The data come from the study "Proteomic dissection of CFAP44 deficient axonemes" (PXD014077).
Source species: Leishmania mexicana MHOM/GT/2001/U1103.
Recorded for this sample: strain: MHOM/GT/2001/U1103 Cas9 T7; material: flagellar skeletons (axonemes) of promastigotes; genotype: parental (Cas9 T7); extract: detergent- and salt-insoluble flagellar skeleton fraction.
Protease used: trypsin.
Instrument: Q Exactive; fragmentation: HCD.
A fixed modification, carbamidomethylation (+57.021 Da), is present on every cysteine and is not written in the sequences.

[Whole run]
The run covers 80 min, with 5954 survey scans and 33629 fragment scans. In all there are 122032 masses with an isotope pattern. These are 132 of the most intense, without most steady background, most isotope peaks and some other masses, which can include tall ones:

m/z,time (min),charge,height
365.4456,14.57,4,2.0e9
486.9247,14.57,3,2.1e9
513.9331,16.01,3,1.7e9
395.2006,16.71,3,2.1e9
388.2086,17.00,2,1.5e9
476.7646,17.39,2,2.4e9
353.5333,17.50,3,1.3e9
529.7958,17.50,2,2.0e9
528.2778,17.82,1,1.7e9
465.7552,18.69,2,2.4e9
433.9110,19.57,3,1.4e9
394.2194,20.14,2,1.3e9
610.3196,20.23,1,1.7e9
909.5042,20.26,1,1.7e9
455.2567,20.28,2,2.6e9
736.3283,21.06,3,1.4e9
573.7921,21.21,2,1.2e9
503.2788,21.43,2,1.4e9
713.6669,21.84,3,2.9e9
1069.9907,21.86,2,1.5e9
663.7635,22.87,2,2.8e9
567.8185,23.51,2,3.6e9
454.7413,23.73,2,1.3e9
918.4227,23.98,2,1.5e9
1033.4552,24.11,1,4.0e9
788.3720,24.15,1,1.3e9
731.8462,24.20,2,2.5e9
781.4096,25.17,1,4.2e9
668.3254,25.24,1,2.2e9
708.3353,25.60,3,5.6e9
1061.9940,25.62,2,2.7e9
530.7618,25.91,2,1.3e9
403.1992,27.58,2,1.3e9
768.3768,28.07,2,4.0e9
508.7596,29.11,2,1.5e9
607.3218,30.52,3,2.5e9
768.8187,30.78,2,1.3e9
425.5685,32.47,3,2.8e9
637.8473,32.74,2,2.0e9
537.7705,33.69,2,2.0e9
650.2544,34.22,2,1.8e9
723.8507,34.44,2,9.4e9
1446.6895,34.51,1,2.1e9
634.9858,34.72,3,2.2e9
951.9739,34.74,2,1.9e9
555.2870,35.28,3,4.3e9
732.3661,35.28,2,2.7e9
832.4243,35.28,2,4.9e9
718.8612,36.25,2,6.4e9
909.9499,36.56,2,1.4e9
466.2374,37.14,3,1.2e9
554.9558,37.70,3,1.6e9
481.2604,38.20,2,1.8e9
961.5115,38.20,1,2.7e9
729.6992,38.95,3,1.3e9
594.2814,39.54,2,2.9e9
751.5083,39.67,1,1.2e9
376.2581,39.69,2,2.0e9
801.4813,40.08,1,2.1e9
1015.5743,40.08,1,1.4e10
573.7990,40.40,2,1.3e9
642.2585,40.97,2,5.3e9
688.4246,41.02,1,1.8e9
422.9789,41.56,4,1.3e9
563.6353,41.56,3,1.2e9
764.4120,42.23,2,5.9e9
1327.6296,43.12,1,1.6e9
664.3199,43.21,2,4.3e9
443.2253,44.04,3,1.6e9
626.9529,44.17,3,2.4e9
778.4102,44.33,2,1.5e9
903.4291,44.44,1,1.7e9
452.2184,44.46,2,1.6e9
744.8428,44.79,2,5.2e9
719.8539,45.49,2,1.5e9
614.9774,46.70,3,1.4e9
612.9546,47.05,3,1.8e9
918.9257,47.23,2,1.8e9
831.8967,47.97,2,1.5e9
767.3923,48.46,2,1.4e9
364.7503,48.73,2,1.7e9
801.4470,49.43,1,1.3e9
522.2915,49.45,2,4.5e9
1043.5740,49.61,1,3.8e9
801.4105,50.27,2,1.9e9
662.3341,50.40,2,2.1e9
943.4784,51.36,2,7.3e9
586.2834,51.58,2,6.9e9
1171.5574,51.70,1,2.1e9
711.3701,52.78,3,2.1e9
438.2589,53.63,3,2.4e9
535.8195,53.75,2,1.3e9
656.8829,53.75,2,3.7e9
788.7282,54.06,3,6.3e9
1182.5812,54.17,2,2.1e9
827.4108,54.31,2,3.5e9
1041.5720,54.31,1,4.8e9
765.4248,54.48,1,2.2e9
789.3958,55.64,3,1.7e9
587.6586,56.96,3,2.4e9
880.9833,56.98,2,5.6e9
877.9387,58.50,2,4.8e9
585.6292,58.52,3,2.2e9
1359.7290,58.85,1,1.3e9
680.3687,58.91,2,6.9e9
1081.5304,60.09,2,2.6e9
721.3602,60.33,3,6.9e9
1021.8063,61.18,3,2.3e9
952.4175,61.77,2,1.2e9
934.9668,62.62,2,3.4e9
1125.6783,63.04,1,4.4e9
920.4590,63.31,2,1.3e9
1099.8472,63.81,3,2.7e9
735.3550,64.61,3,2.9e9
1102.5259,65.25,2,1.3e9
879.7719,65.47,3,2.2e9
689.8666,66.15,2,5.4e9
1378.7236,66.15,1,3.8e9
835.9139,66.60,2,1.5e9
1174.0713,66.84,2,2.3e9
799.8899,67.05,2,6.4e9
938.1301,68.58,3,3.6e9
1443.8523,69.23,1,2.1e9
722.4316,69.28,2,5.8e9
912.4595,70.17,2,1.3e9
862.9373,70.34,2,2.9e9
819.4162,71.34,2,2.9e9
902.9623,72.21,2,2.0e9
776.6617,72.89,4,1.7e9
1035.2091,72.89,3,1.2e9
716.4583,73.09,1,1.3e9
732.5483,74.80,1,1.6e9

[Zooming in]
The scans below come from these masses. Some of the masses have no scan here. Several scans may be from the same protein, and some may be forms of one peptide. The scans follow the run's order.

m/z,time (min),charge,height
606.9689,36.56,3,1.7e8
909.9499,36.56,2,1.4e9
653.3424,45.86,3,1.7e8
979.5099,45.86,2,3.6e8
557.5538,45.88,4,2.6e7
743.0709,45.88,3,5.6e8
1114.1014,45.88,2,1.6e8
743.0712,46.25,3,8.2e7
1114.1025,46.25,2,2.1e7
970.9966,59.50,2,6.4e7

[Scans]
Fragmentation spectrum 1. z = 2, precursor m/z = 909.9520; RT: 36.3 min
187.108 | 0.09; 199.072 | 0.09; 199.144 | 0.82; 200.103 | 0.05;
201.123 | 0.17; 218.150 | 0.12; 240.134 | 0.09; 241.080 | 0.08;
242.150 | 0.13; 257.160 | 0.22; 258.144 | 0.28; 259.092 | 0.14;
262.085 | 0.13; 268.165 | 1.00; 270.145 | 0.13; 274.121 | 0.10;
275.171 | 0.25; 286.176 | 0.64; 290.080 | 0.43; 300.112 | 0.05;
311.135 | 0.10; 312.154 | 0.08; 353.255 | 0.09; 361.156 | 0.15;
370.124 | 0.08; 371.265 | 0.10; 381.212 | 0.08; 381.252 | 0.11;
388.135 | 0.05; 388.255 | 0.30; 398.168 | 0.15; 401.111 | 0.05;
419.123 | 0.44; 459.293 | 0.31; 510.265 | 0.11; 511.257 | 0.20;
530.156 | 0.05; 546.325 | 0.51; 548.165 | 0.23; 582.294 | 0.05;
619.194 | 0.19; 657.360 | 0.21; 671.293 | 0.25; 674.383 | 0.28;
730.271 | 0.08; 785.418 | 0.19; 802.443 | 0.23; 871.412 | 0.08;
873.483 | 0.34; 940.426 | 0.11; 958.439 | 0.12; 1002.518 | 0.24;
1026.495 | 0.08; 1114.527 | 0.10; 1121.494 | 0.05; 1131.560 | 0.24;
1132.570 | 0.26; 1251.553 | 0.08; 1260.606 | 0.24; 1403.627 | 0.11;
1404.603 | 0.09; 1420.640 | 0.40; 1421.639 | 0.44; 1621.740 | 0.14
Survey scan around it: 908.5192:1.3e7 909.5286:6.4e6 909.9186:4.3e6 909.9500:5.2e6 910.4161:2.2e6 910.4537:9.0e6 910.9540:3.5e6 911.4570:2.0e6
Peak annotations: 275.171 y2, 388.255 y3, 459.293 y4, 546.325 y5, 674.383 y6, 802.443 y7, 873.483 y8, 1002.518 y9, 1131.560 y10, 1260.606 y11, 1420.640 y12, 199.144 b2, 286.176 b3, 257.160 y2-H2O, 258.144 y2-NH3, 657.360 y6-NH3, 785.418 y7-NH3, 1114.527 y10-NH3, 268.165 b3-H2O, 381.252 b4-H2O, 187.108 int(VS), 200.103 int(AQ), 201.123 int(SI), 241.080 int(EE-H2O), 242.150 int(LQ), 259.092 int(EE), 262.085 int(CE-CO), 274.121 int(IC), 290.080 int(CE), 361.156 int(SIC), 370.124 int(EEE-H2O), 388.135 int(EEE), 401.111 int(CEE-H2O), 419.123 int(CEE), 548.165 int(CEEE), 1132.570 y10 iso1, 1421.639 y12 iso1
Proposed peptides:
1) VVSICEEEAQQSALQK (very strong)
Protein: Uncharacterized protein (LMXM_22_0730, E9AVQ7)

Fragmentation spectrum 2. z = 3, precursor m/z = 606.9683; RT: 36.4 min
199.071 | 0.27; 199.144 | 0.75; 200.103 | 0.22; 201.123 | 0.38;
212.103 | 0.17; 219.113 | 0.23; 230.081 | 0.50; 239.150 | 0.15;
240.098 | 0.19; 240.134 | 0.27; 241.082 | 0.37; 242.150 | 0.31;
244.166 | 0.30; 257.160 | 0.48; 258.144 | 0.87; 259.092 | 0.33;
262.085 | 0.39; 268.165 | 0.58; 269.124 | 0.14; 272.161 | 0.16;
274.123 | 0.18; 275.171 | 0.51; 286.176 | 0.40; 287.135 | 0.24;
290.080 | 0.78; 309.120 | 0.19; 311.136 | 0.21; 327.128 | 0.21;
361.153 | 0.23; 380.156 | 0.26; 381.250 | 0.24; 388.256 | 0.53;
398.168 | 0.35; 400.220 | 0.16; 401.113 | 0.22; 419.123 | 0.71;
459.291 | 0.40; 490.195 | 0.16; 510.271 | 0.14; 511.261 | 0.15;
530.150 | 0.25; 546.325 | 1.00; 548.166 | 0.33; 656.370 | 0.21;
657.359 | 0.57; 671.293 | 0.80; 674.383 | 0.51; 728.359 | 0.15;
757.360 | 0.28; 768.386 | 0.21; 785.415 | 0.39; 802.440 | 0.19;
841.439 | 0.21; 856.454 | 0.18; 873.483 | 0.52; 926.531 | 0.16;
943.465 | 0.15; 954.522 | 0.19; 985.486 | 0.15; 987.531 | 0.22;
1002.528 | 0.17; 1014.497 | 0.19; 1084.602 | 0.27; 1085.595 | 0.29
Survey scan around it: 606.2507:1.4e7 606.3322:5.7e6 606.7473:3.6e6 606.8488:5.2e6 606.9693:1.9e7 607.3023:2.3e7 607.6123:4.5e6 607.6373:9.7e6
The same neutral mass as scan 1, in a different charge state and at about the same time. Shared peaks include scan 1's y2, y3, y4, y5, y6, y7, y8 and y9.
Peak annotations: 275.171 y2, 388.256 y3, 459.291 y4, 546.325 y5, 674.383 y6, 802.440 y7, 873.483 y8, 1002.528 y9, 199.144 b2, 286.176 b3, 257.160 y2-H2O, 258.144 y2-NH3, 656.370 y6-H2O, 657.359 y6-NH3, 785.415 y7-NH3, 856.454 y8-NH3, 985.486 y9-NH3, 268.165 b3-H2O, 381.250 b4-H2O, 269.124 int(QSA-H2O), 272.161 int(SAL), 287.135 int(QSA), 361.153 int(SIC), 400.220 int(QSAL), 401.113 int(CEE-H2O), 419.123 int(CEE), 490.195 int(SICE), 548.166 int(CEEE)
Proposed peptides:
1) VVSICEEEAQQSALQK (very strong)
Protein: Uncharacterized protein (LMXM_22_0730, E9AVQ7)

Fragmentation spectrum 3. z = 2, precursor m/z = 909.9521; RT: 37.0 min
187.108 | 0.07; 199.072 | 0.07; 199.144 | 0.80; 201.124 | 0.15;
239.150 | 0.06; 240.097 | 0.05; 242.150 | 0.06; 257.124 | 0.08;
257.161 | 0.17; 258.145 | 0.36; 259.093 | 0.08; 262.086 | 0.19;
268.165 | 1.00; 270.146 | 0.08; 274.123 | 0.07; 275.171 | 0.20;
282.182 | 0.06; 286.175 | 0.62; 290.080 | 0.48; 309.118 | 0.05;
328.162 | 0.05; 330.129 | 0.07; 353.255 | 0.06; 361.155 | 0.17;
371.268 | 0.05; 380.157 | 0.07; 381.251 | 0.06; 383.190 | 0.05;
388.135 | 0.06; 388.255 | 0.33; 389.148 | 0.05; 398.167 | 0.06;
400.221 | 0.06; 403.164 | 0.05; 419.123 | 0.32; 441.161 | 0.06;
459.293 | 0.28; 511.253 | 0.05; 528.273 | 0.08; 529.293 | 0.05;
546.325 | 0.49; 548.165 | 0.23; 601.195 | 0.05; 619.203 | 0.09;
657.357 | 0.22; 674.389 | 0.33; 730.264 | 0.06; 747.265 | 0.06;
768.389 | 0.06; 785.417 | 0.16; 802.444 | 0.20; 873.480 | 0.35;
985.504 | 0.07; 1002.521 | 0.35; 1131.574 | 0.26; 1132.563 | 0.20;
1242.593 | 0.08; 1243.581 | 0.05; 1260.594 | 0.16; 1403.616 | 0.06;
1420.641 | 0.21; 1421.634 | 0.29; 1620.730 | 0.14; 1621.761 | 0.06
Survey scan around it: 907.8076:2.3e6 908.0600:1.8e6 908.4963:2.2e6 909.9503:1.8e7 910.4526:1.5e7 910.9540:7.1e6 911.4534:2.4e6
The same precursor as scan 1. Recurring here: that scan's y5, y6, y7, y8, y9, y10, y11 and y12.
Peak annotations: 275.171 y2, 388.255 y3, 459.293 y4, 546.325 y5, 674.389 y6, 802.444 y7, 873.480 y8, 1002.521 y9, 1131.574 y10, 1260.594 y11, 1420.641 y12, 199.144 b2, 286.175 b3, 257.161 y2-H2O, 258.145 y2-NH3, 529.293 y5-NH3, 657.357 y6-NH3, 785.417 y7-NH3, 985.504 y9-NH3, 1242.593 y11-H2O, 1243.581 y11-NH3, 1403.616 y12-NH3, 268.165 b3-H2O, 381.251 b4-H2O, 187.108 int(VS), 201.124 int(SI), 242.150 int(LQ), 257.124 int(QQ), 259.093 int(EE), 262.086 int(CE-CO), 274.123 int(IC), 290.080 int(CE), 328.162 int(AQQ), 330.129 int(EEA), 361.155 int(SIC), 388.135 int(EEE), 400.221 int(QSAL), 403.164 int(ICE), 419.123 int(CEE), 548.165 int(CEEE), 1421.634 y12 iso1
Proposed peptides:
1) VVSICEEEAQQSALQK (very strong)
Protein: Uncharacterized protein (LMXM_22_0730, E9AVQ7)

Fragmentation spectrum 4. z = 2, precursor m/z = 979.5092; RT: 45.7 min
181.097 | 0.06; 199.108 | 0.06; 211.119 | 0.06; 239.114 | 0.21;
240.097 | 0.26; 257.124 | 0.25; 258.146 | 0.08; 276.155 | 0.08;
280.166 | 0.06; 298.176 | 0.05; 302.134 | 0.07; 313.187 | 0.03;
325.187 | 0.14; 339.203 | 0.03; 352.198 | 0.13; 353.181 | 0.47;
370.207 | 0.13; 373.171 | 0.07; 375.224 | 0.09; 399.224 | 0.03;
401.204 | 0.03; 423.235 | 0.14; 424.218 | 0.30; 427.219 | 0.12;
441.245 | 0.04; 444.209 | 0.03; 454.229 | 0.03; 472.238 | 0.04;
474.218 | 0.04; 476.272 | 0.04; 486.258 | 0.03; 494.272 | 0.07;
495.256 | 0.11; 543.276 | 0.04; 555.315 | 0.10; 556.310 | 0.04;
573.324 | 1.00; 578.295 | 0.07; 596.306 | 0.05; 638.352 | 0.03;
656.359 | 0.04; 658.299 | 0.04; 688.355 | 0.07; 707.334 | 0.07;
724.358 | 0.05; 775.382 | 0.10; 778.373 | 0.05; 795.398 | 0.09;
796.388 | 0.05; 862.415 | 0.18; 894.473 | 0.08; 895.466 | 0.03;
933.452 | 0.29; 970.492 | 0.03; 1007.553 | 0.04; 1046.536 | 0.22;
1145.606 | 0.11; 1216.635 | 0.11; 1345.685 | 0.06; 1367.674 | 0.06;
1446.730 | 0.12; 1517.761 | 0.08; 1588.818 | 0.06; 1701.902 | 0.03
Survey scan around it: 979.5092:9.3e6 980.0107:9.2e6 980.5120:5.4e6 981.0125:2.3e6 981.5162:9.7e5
Peak annotations: 276.155 y2, 375.224 y3, 476.272 y4, 573.324 y5, 688.355 y6, 775.382 y7, 862.415 y8, 933.452 y9, 1046.536 y10, 1145.606 y11, 1216.635 y12, 1345.685 y13, 1446.730 y14, 1517.761 y15, 1588.818 y16, 1701.902 y17, 257.124 b2, 370.207 b3, 441.245 b4, 258.146 y2-H2O, 555.315 y5-H2O, 239.114 b2-H2O, 240.097 b2-NH3, 352.198 b3-H2O, 353.181 b3-NH3, 423.235 b4-H2O, 424.218 b4-NH3, 494.272 b5-H2O, 495.256 b5-NH3, 596.306 b6-NH3, 724.358 b7-H2O, 795.398 b8-H2O, 796.388 b8-NH3, 894.473 b9-H2O, 1007.553 b10-H2O, 1367.674 b14-H2O, 181.097 int(PT-H2O), 199.108 int(PT), 280.166 int(PTV-H2O), 298.176 int(PTV), 302.134 int(ATE), 313.187 int(QLA), 373.171 int(AATE), 401.204 int(TEAV), 427.219 int(PTVE)
Proposed peptides:
1) QQLAATEAVIASSDPTVEK (very strong)
Protein: Uncharacterized protein (LMXM_22_0730, E9AVQ7)

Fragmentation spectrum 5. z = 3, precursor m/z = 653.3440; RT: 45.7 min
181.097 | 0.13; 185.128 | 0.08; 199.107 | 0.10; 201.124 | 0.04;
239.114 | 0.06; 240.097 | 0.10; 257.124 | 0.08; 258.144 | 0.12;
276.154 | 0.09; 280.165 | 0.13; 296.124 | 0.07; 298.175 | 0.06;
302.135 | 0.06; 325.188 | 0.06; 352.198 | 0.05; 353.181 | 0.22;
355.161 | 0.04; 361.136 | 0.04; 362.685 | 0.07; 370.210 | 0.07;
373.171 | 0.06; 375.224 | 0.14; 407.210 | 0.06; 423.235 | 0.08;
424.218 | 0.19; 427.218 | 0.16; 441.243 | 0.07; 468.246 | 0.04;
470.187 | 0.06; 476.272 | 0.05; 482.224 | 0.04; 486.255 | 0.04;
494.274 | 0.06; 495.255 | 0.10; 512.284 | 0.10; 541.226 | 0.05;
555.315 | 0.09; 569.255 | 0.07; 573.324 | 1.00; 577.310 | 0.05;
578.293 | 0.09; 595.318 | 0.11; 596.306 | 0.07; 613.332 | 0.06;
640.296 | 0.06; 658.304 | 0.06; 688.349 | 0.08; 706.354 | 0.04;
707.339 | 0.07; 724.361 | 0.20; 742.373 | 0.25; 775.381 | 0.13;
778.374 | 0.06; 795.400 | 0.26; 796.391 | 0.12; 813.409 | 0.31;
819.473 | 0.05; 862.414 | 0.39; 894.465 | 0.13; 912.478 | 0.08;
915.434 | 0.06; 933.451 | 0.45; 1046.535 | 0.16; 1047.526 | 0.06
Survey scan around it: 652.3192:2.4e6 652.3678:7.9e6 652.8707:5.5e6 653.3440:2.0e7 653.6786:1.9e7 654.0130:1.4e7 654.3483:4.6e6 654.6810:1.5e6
The same neutral mass as scan 4, in a different charge state and at about the same time. Recurring here: scan 4's y3, y4, y5, y6, y7, y8, y9 and y10.
Peak annotations: 276.154 y2, 375.224 y3, 476.272 y4, 573.324 y5, 688.349 y6, 775.381 y7, 862.414 y8, 933.451 y9, 1046.535 y10, 257.124 b2, 370.210 b3, 441.243 b4, 512.284 b5, 613.332 b6, 742.373 b7, 813.409 b8, 912.478 b9, 258.144 y2-H2O, 555.315 y5-H2O, 915.434 y9-H2O, 239.114 b2-H2O, 240.097 b2-NH3, 352.198 b3-H2O, 353.181 b3-NH3, 423.235 b4-H2O, 424.218 b4-NH3, 494.274 b5-H2O, 495.255 b5-NH3, 595.318 b6-H2O, 596.306 b6-NH3, 724.361 b7-H2O, 795.400 b8-H2O, 894.465 b9-H2O, 181.097 int(PT-H2O), 185.128 int(LA), 199.107 int(PT), 201.124 int(TV), 280.165 int(PTV-H2O), 298.175 int(PTV), 302.135 int(ATE), 361.136 int(ASSD), 373.171 int(AATE), 427.218 int(PTVE)
Proposed peptides:
1) QQLAATEAVIASSDPTVEK (very strong)
Protein: Uncharacterized protein (LMXM_22_0730, E9AVQ7)

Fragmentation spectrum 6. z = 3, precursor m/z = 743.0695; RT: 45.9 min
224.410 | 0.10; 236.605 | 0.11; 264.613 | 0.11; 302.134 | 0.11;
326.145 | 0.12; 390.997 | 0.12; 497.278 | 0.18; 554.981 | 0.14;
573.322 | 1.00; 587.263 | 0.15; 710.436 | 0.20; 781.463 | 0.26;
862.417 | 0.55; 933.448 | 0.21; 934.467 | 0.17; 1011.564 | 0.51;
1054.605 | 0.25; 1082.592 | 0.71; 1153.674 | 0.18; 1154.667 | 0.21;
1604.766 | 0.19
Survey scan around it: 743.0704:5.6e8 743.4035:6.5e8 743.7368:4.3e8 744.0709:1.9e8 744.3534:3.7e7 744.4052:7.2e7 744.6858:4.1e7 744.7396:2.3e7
Relative to scan 5, the neutral mass is about 269.18 Da heavier. Shared peaks include that scan's y5, y8 and y9. Shifted by that mass: scan 5's b4 to 710.436 (b6 here), b5 to 781.463 (b7 here), b7 to 1011.564 (b9 here), b8 to 1082.592 (b10 here).
Peak annotations: 573.322 y5, 862.417 y8, 933.448 y9, 710.436 b6, 781.463 b7, 1011.564 b9, 1082.592 b10, 497.278 b9-H2O²⁺, 302.134 int(ATE)
Proposed peptides:
1) LRQQLAATEAVIASSDPTVEK (strong)
Protein: Uncharacterized protein (LMXM_22_0730, E9AVQ7)

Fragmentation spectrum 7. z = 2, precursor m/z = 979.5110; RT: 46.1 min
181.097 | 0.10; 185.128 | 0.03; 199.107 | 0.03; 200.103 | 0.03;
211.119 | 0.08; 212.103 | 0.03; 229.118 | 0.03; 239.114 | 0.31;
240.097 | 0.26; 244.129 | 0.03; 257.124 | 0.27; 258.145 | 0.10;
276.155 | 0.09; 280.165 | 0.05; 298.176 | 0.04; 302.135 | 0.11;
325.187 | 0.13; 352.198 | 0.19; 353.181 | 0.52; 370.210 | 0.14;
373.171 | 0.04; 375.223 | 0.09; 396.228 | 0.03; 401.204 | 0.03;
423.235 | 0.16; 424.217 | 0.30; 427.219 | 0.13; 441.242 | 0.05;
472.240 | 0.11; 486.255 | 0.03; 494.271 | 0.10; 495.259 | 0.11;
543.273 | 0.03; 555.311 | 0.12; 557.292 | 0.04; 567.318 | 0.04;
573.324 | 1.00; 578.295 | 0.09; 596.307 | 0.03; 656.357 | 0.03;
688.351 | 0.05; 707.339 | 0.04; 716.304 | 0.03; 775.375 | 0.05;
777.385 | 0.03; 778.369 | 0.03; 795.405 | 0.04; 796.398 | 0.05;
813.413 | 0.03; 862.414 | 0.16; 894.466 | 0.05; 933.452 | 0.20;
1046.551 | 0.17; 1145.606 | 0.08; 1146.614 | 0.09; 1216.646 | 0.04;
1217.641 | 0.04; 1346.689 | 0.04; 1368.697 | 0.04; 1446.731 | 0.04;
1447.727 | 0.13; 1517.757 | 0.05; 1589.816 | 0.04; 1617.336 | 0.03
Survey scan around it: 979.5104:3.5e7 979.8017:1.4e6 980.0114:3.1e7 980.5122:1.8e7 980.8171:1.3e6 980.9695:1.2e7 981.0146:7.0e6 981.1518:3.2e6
Same neutral mass as scan 5, in a different charge state and at about the same time. The peaks in common include scan 5's b8, y2, y3, y5, y6, y7, y8 and y9.
Peak annotations: 276.155 y2, 375.223 y3, 573.324 y5, 688.351 y6, 775.375 y7, 862.414 y8, 933.452 y9, 1145.606 y11, 1216.646 y12, 1446.731 y14, 1517.757 y15, 257.124 b2, 370.210 b3, 441.242 b4, 813.413 b8, 258.145 y2-H2O, 555.311 y5-H2O, 239.114 b2-H2O, 240.097 b2-NH3, 352.198 b3-H2O, 353.181 b3-NH3, 423.235 b4-H2O, 424.217 b4-NH3, 494.271 b5-H2O, 495.259 b5-NH3, 596.307 b6-NH3, 795.405 b8-H2O, 894.466 b9-H2O, 181.097 int(PT-H2O), 185.128 int(LA), 199.107 int(PT), 229.118 int(VE), 244.129 int(AAT), 280.165 int(PTV-H2O), 298.176 int(PTV), 302.135 int(ATE), 373.171 int(AATE), 401.204 int(TEAV), 427.219 int(PTVE), 1146.614 y11 iso1, 1217.641 y12 iso1
Proposed peptides:
1) QQLAATEAVIASSDPTVEK (very strong)
Protein: Uncharacterized protein (LMXM_22_0730, E9AVQ7)

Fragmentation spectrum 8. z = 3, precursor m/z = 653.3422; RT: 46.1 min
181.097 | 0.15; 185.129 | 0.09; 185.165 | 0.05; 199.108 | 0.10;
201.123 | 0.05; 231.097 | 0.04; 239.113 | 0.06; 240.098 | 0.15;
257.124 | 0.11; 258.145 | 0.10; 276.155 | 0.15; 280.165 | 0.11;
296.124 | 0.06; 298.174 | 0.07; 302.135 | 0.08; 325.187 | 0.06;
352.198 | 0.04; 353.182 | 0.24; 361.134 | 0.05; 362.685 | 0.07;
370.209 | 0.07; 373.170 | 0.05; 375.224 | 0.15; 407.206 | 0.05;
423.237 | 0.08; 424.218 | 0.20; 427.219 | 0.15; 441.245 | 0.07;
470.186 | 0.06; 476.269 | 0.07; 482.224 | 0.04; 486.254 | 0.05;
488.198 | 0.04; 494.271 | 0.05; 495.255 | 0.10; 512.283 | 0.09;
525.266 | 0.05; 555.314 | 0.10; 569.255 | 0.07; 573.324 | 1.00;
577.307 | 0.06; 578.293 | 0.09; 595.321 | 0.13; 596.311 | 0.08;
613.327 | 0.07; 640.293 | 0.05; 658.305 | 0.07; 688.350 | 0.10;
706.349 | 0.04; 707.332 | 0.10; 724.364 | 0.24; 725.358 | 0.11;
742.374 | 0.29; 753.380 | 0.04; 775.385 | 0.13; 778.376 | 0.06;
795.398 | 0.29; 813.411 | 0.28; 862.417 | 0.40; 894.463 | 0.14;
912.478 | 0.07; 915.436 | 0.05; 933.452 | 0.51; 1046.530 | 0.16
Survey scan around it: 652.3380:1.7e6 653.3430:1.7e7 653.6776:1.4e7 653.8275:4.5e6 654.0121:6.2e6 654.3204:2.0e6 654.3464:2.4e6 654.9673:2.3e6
The same neutral mass as scan 4, at another charge and at about the same time. Shared peaks include scan 4's y3, y4, y5, y6, y7, y8, y9 and y10.
Peak annotations: 276.155 y2, 375.224 y3, 476.269 y4, 573.324 y5, 688.350 y6, 775.385 y7, 862.417 y8, 933.452 y9, 1046.530 y10, 257.124 b2, 370.209 b3, 441.245 b4, 512.283 b5, 613.327 b6, 742.374 b7, 813.411 b8, 912.478 b9, 258.145 y2-H2O, 555.314 y5-H2O, 915.436 y9-H2O, 239.113 b2-H2O, 240.098 b2-NH3, 352.198 b3-H2O, 353.182 b3-NH3, 423.237 b4-H2O, 424.218 b4-NH3, 494.271 b5-H2O, 495.255 b5-NH3, 595.321 b6-H2O, 724.364 b7-H2O, 795.398 b8-H2O, 894.463 b9-H2O, 181.097 int(PT-H2O), 185.129 int(LA), 199.108 int(PT), 201.123 int(TV), 231.097 int(TE), 280.165 int(PTV-H2O), 298.174 int(PTV), 302.135 int(ATE), 361.134 int(ASSD), 373.170 int(AATE), 427.219 int(PTVE)
Proposed peptides:
1) QQLAATEAVIASSDPTVEK (very strong)
Protein: Uncharacterized protein (LMXM_22_0730, E9AVQ7)

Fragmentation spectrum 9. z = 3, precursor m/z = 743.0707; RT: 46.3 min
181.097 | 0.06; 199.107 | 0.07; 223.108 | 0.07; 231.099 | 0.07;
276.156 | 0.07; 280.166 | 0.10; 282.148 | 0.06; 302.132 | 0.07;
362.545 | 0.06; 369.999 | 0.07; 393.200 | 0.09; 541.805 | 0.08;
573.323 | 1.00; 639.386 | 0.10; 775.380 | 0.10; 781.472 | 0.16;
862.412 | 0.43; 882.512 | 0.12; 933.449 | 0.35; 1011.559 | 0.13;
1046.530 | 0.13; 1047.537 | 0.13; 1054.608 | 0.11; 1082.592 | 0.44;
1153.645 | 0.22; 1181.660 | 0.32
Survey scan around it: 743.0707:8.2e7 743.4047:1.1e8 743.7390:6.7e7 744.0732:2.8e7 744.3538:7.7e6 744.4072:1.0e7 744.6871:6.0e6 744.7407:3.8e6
Same precursor as scan 6 and at about the same time. The peaks in common include scan 6's b7, b9, b10, y5, y8 and y9.
Peak annotations: 276.156 y2, 573.323 y5, 775.380 y7, 862.412 y8, 933.449 y9, 1046.530 y10, 639.386 b5, 781.472 b7, 882.512 b8, 1011.559 b9, 1082.592 b10, 541.805 b10²⁺, 1181.660 b11, 181.097 int(PT-H2O), 199.107 int(PT), 231.099 int(TE), 302.132 int(ATE), 1047.537 y10 iso1
Proposed peptides:
1) LRQQLAATEAVIASSDPTVEK (very strong)
Protein: Uncharacterized protein (LMXM_22_0730, E9AVQ7)

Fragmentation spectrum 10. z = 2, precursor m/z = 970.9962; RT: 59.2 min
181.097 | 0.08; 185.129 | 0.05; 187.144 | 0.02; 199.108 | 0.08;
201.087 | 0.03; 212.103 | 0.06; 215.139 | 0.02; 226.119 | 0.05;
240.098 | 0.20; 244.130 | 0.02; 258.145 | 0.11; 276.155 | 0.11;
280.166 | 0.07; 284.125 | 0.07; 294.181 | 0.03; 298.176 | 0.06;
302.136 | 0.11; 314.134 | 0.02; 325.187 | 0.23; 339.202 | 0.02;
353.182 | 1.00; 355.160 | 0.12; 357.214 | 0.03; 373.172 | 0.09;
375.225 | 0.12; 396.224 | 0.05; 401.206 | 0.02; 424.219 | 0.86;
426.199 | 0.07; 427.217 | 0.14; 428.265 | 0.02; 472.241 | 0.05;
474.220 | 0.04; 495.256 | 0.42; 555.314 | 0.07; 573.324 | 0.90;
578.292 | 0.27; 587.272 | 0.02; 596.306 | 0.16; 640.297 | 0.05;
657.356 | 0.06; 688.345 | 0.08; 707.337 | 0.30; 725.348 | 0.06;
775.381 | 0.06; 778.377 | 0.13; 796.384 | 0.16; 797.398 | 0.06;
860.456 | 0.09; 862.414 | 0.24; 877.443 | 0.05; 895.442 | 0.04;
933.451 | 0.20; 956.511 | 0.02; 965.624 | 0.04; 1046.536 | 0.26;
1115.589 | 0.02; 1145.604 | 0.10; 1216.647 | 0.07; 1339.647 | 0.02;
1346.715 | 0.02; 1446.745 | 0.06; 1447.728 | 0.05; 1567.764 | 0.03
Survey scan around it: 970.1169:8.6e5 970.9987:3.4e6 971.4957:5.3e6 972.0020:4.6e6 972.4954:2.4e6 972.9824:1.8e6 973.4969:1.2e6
Compared with scan 4, the neutral mass is about 17.03 Da lighter. The peaks in common include scan 4's y5, y6, y7, y8, y9, y10, y11 and y12. Shifted by that mass: scan 4's b2 to 240.098, b3 to 353.182, b4 to 424.219.
Peak annotations: 276.155 y2, 375.225 y3, 573.324 y5, 688.345 y6, 775.381 y7, 862.414 y8, 933.451 y9, 1046.536 y10, 1145.604 y11, 1216.647 y12, 240.098 b2, 353.182 b3, 424.219 b4, 495.256 b5, 596.306 b6, 725.348 b7, 796.384 b8, 258.145 y2-H2O, 357.214 y3-H2O, 555.314 y5-H2O, 578.292 b6-H2O, 707.337 b7-H2O, 778.377 b8-H2O, 877.443 b9-H2O, 212.103 a2, 325.187 a3, 396.224 a4, 181.097 int(PT-H2O), 185.129 int(LA), 199.108 int(PT), 201.087 int(EA), 226.119 int(AAT-H2O), 244.130 int(AAT), 280.166 int(PTV-H2O), 284.125 int(ATE-H2O), 298.176 int(PTV), 302.136 int(ATE), 314.134 int(DPT), 373.172 int(AATE), 401.206 int(TEAV), 427.217 int(PTVE)
Proposed peptides:
1) [-17.0265]-QQLAATEAVIASSDPTVEK (very strong)
Protein: Uncharacterized protein (LMXM_22_0730, E9AVQ7)

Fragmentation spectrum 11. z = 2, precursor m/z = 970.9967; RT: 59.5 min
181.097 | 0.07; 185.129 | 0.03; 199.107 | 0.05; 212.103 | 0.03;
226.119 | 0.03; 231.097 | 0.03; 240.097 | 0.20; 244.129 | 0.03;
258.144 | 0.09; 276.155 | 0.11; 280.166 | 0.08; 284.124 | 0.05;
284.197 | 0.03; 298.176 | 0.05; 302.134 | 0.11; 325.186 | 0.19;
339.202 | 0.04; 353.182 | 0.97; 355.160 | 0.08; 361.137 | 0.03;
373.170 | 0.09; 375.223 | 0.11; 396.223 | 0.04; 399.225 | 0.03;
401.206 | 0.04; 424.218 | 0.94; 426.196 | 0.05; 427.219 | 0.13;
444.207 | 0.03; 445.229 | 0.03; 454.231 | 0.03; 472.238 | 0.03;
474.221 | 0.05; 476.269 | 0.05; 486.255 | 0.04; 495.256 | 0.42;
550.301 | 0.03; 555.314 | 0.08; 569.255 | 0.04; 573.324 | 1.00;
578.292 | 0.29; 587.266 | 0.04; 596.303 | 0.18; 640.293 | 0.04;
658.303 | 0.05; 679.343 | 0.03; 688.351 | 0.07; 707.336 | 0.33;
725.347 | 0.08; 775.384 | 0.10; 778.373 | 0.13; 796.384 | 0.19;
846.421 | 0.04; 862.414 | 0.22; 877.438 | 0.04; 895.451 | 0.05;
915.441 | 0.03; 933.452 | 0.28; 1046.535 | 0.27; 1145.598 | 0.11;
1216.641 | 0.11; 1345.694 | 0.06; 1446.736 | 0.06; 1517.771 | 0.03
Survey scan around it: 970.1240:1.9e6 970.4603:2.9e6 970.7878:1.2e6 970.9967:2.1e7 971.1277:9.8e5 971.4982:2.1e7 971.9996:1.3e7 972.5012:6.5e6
The same precursor as scan 10 and at about the same time. Recurring here: that scan's y5, y6, y7, y8, y9, y10, y11 and y12.
Peak annotations: 276.155 y2, 375.223 y3, 476.269 y4, 573.324 y5, 688.351 y6, 775.384 y7, 862.414 y8, 933.452 y9, 1046.535 y10, 1145.598 y11, 1216.641 y12, 1345.694 y13, 1446.736 y14, 1517.771 y15, 240.097 b2, 353.182 b3, 424.218 b4, 495.256 b5, 596.303 b6, 725.347 b7, 796.384 b8, 895.451 b9, 258.144 y2-H2O, 555.314 y5-H2O, 915.441 y9-H2O, 578.292 b6-H2O, 707.336 b7-H2O, 778.373 b8-H2O, 877.438 b9-H2O, 212.103 a2, 325.186 a3, 396.223 a4, 181.097 int(PT-H2O), 185.129 int(LA), 199.107 int(PT), 226.119 int(AAT-H2O), 231.097 int(TE), 244.129 int(AAT), 280.166 int(PTV-H2O), 284.124 int(ATE-H2O), 284.197 int(AVI), 298.176 int(PTV), 302.134 int(ATE), 361.137 int(ASSD), 373.170 int(AATE), 427.219 int(PTVE)
Proposed peptides:
1) [-17.0265]-QQLAATEAVIASSDPTVEK (very strong)
Protein: Uncharacterized protein (LMXM_22_0730, E9AVQ7)

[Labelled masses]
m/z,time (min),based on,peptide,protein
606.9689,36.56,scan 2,VVSICEEEAQQSALQK,Uncharacterized protein (E9AVQ7)
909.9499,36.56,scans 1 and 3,VVSICEEEAQQSALQK,Uncharacterized protein (E9AVQ7)
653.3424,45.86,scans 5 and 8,QQLAATEAVIASSDPTVEK,Uncharacterized protein (E9AVQ7)
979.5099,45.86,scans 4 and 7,QQLAATEAVIASSDPTVEK,Uncharacterized protein (E9AVQ7)
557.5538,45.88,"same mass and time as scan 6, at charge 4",LRQQLAATEAVIASSDPTVEK,Uncharacterized protein (E9AVQ7)
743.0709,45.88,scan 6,LRQQLAATEAVIASSDPTVEK,Uncharacterized protein (E9AVQ7)
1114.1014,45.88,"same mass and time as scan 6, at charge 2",LRQQLAATEAVIASSDPTVEK,Uncharacterized protein (E9AVQ7)
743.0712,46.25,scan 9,LRQQLAATEAVIASSDPTVEK,Uncharacterized protein (E9AVQ7)
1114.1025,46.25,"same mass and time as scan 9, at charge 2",LRQQLAATEAVIASSDPTVEK,Uncharacterized protein (E9AVQ7)
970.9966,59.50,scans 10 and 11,[-17.0265]-QQLAATEAVIASSDPTVEK,Uncharacterized protein (E9AVQ7)

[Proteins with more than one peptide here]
- Scans 1, 2, 3, 4, 5, 6, 7, 8, 9, 10 and 11: 3 peptides of Uncharacterized protein (LMXM_22_0730, E9AVQ7). These scans cover residues 162-198 of its 416 residues.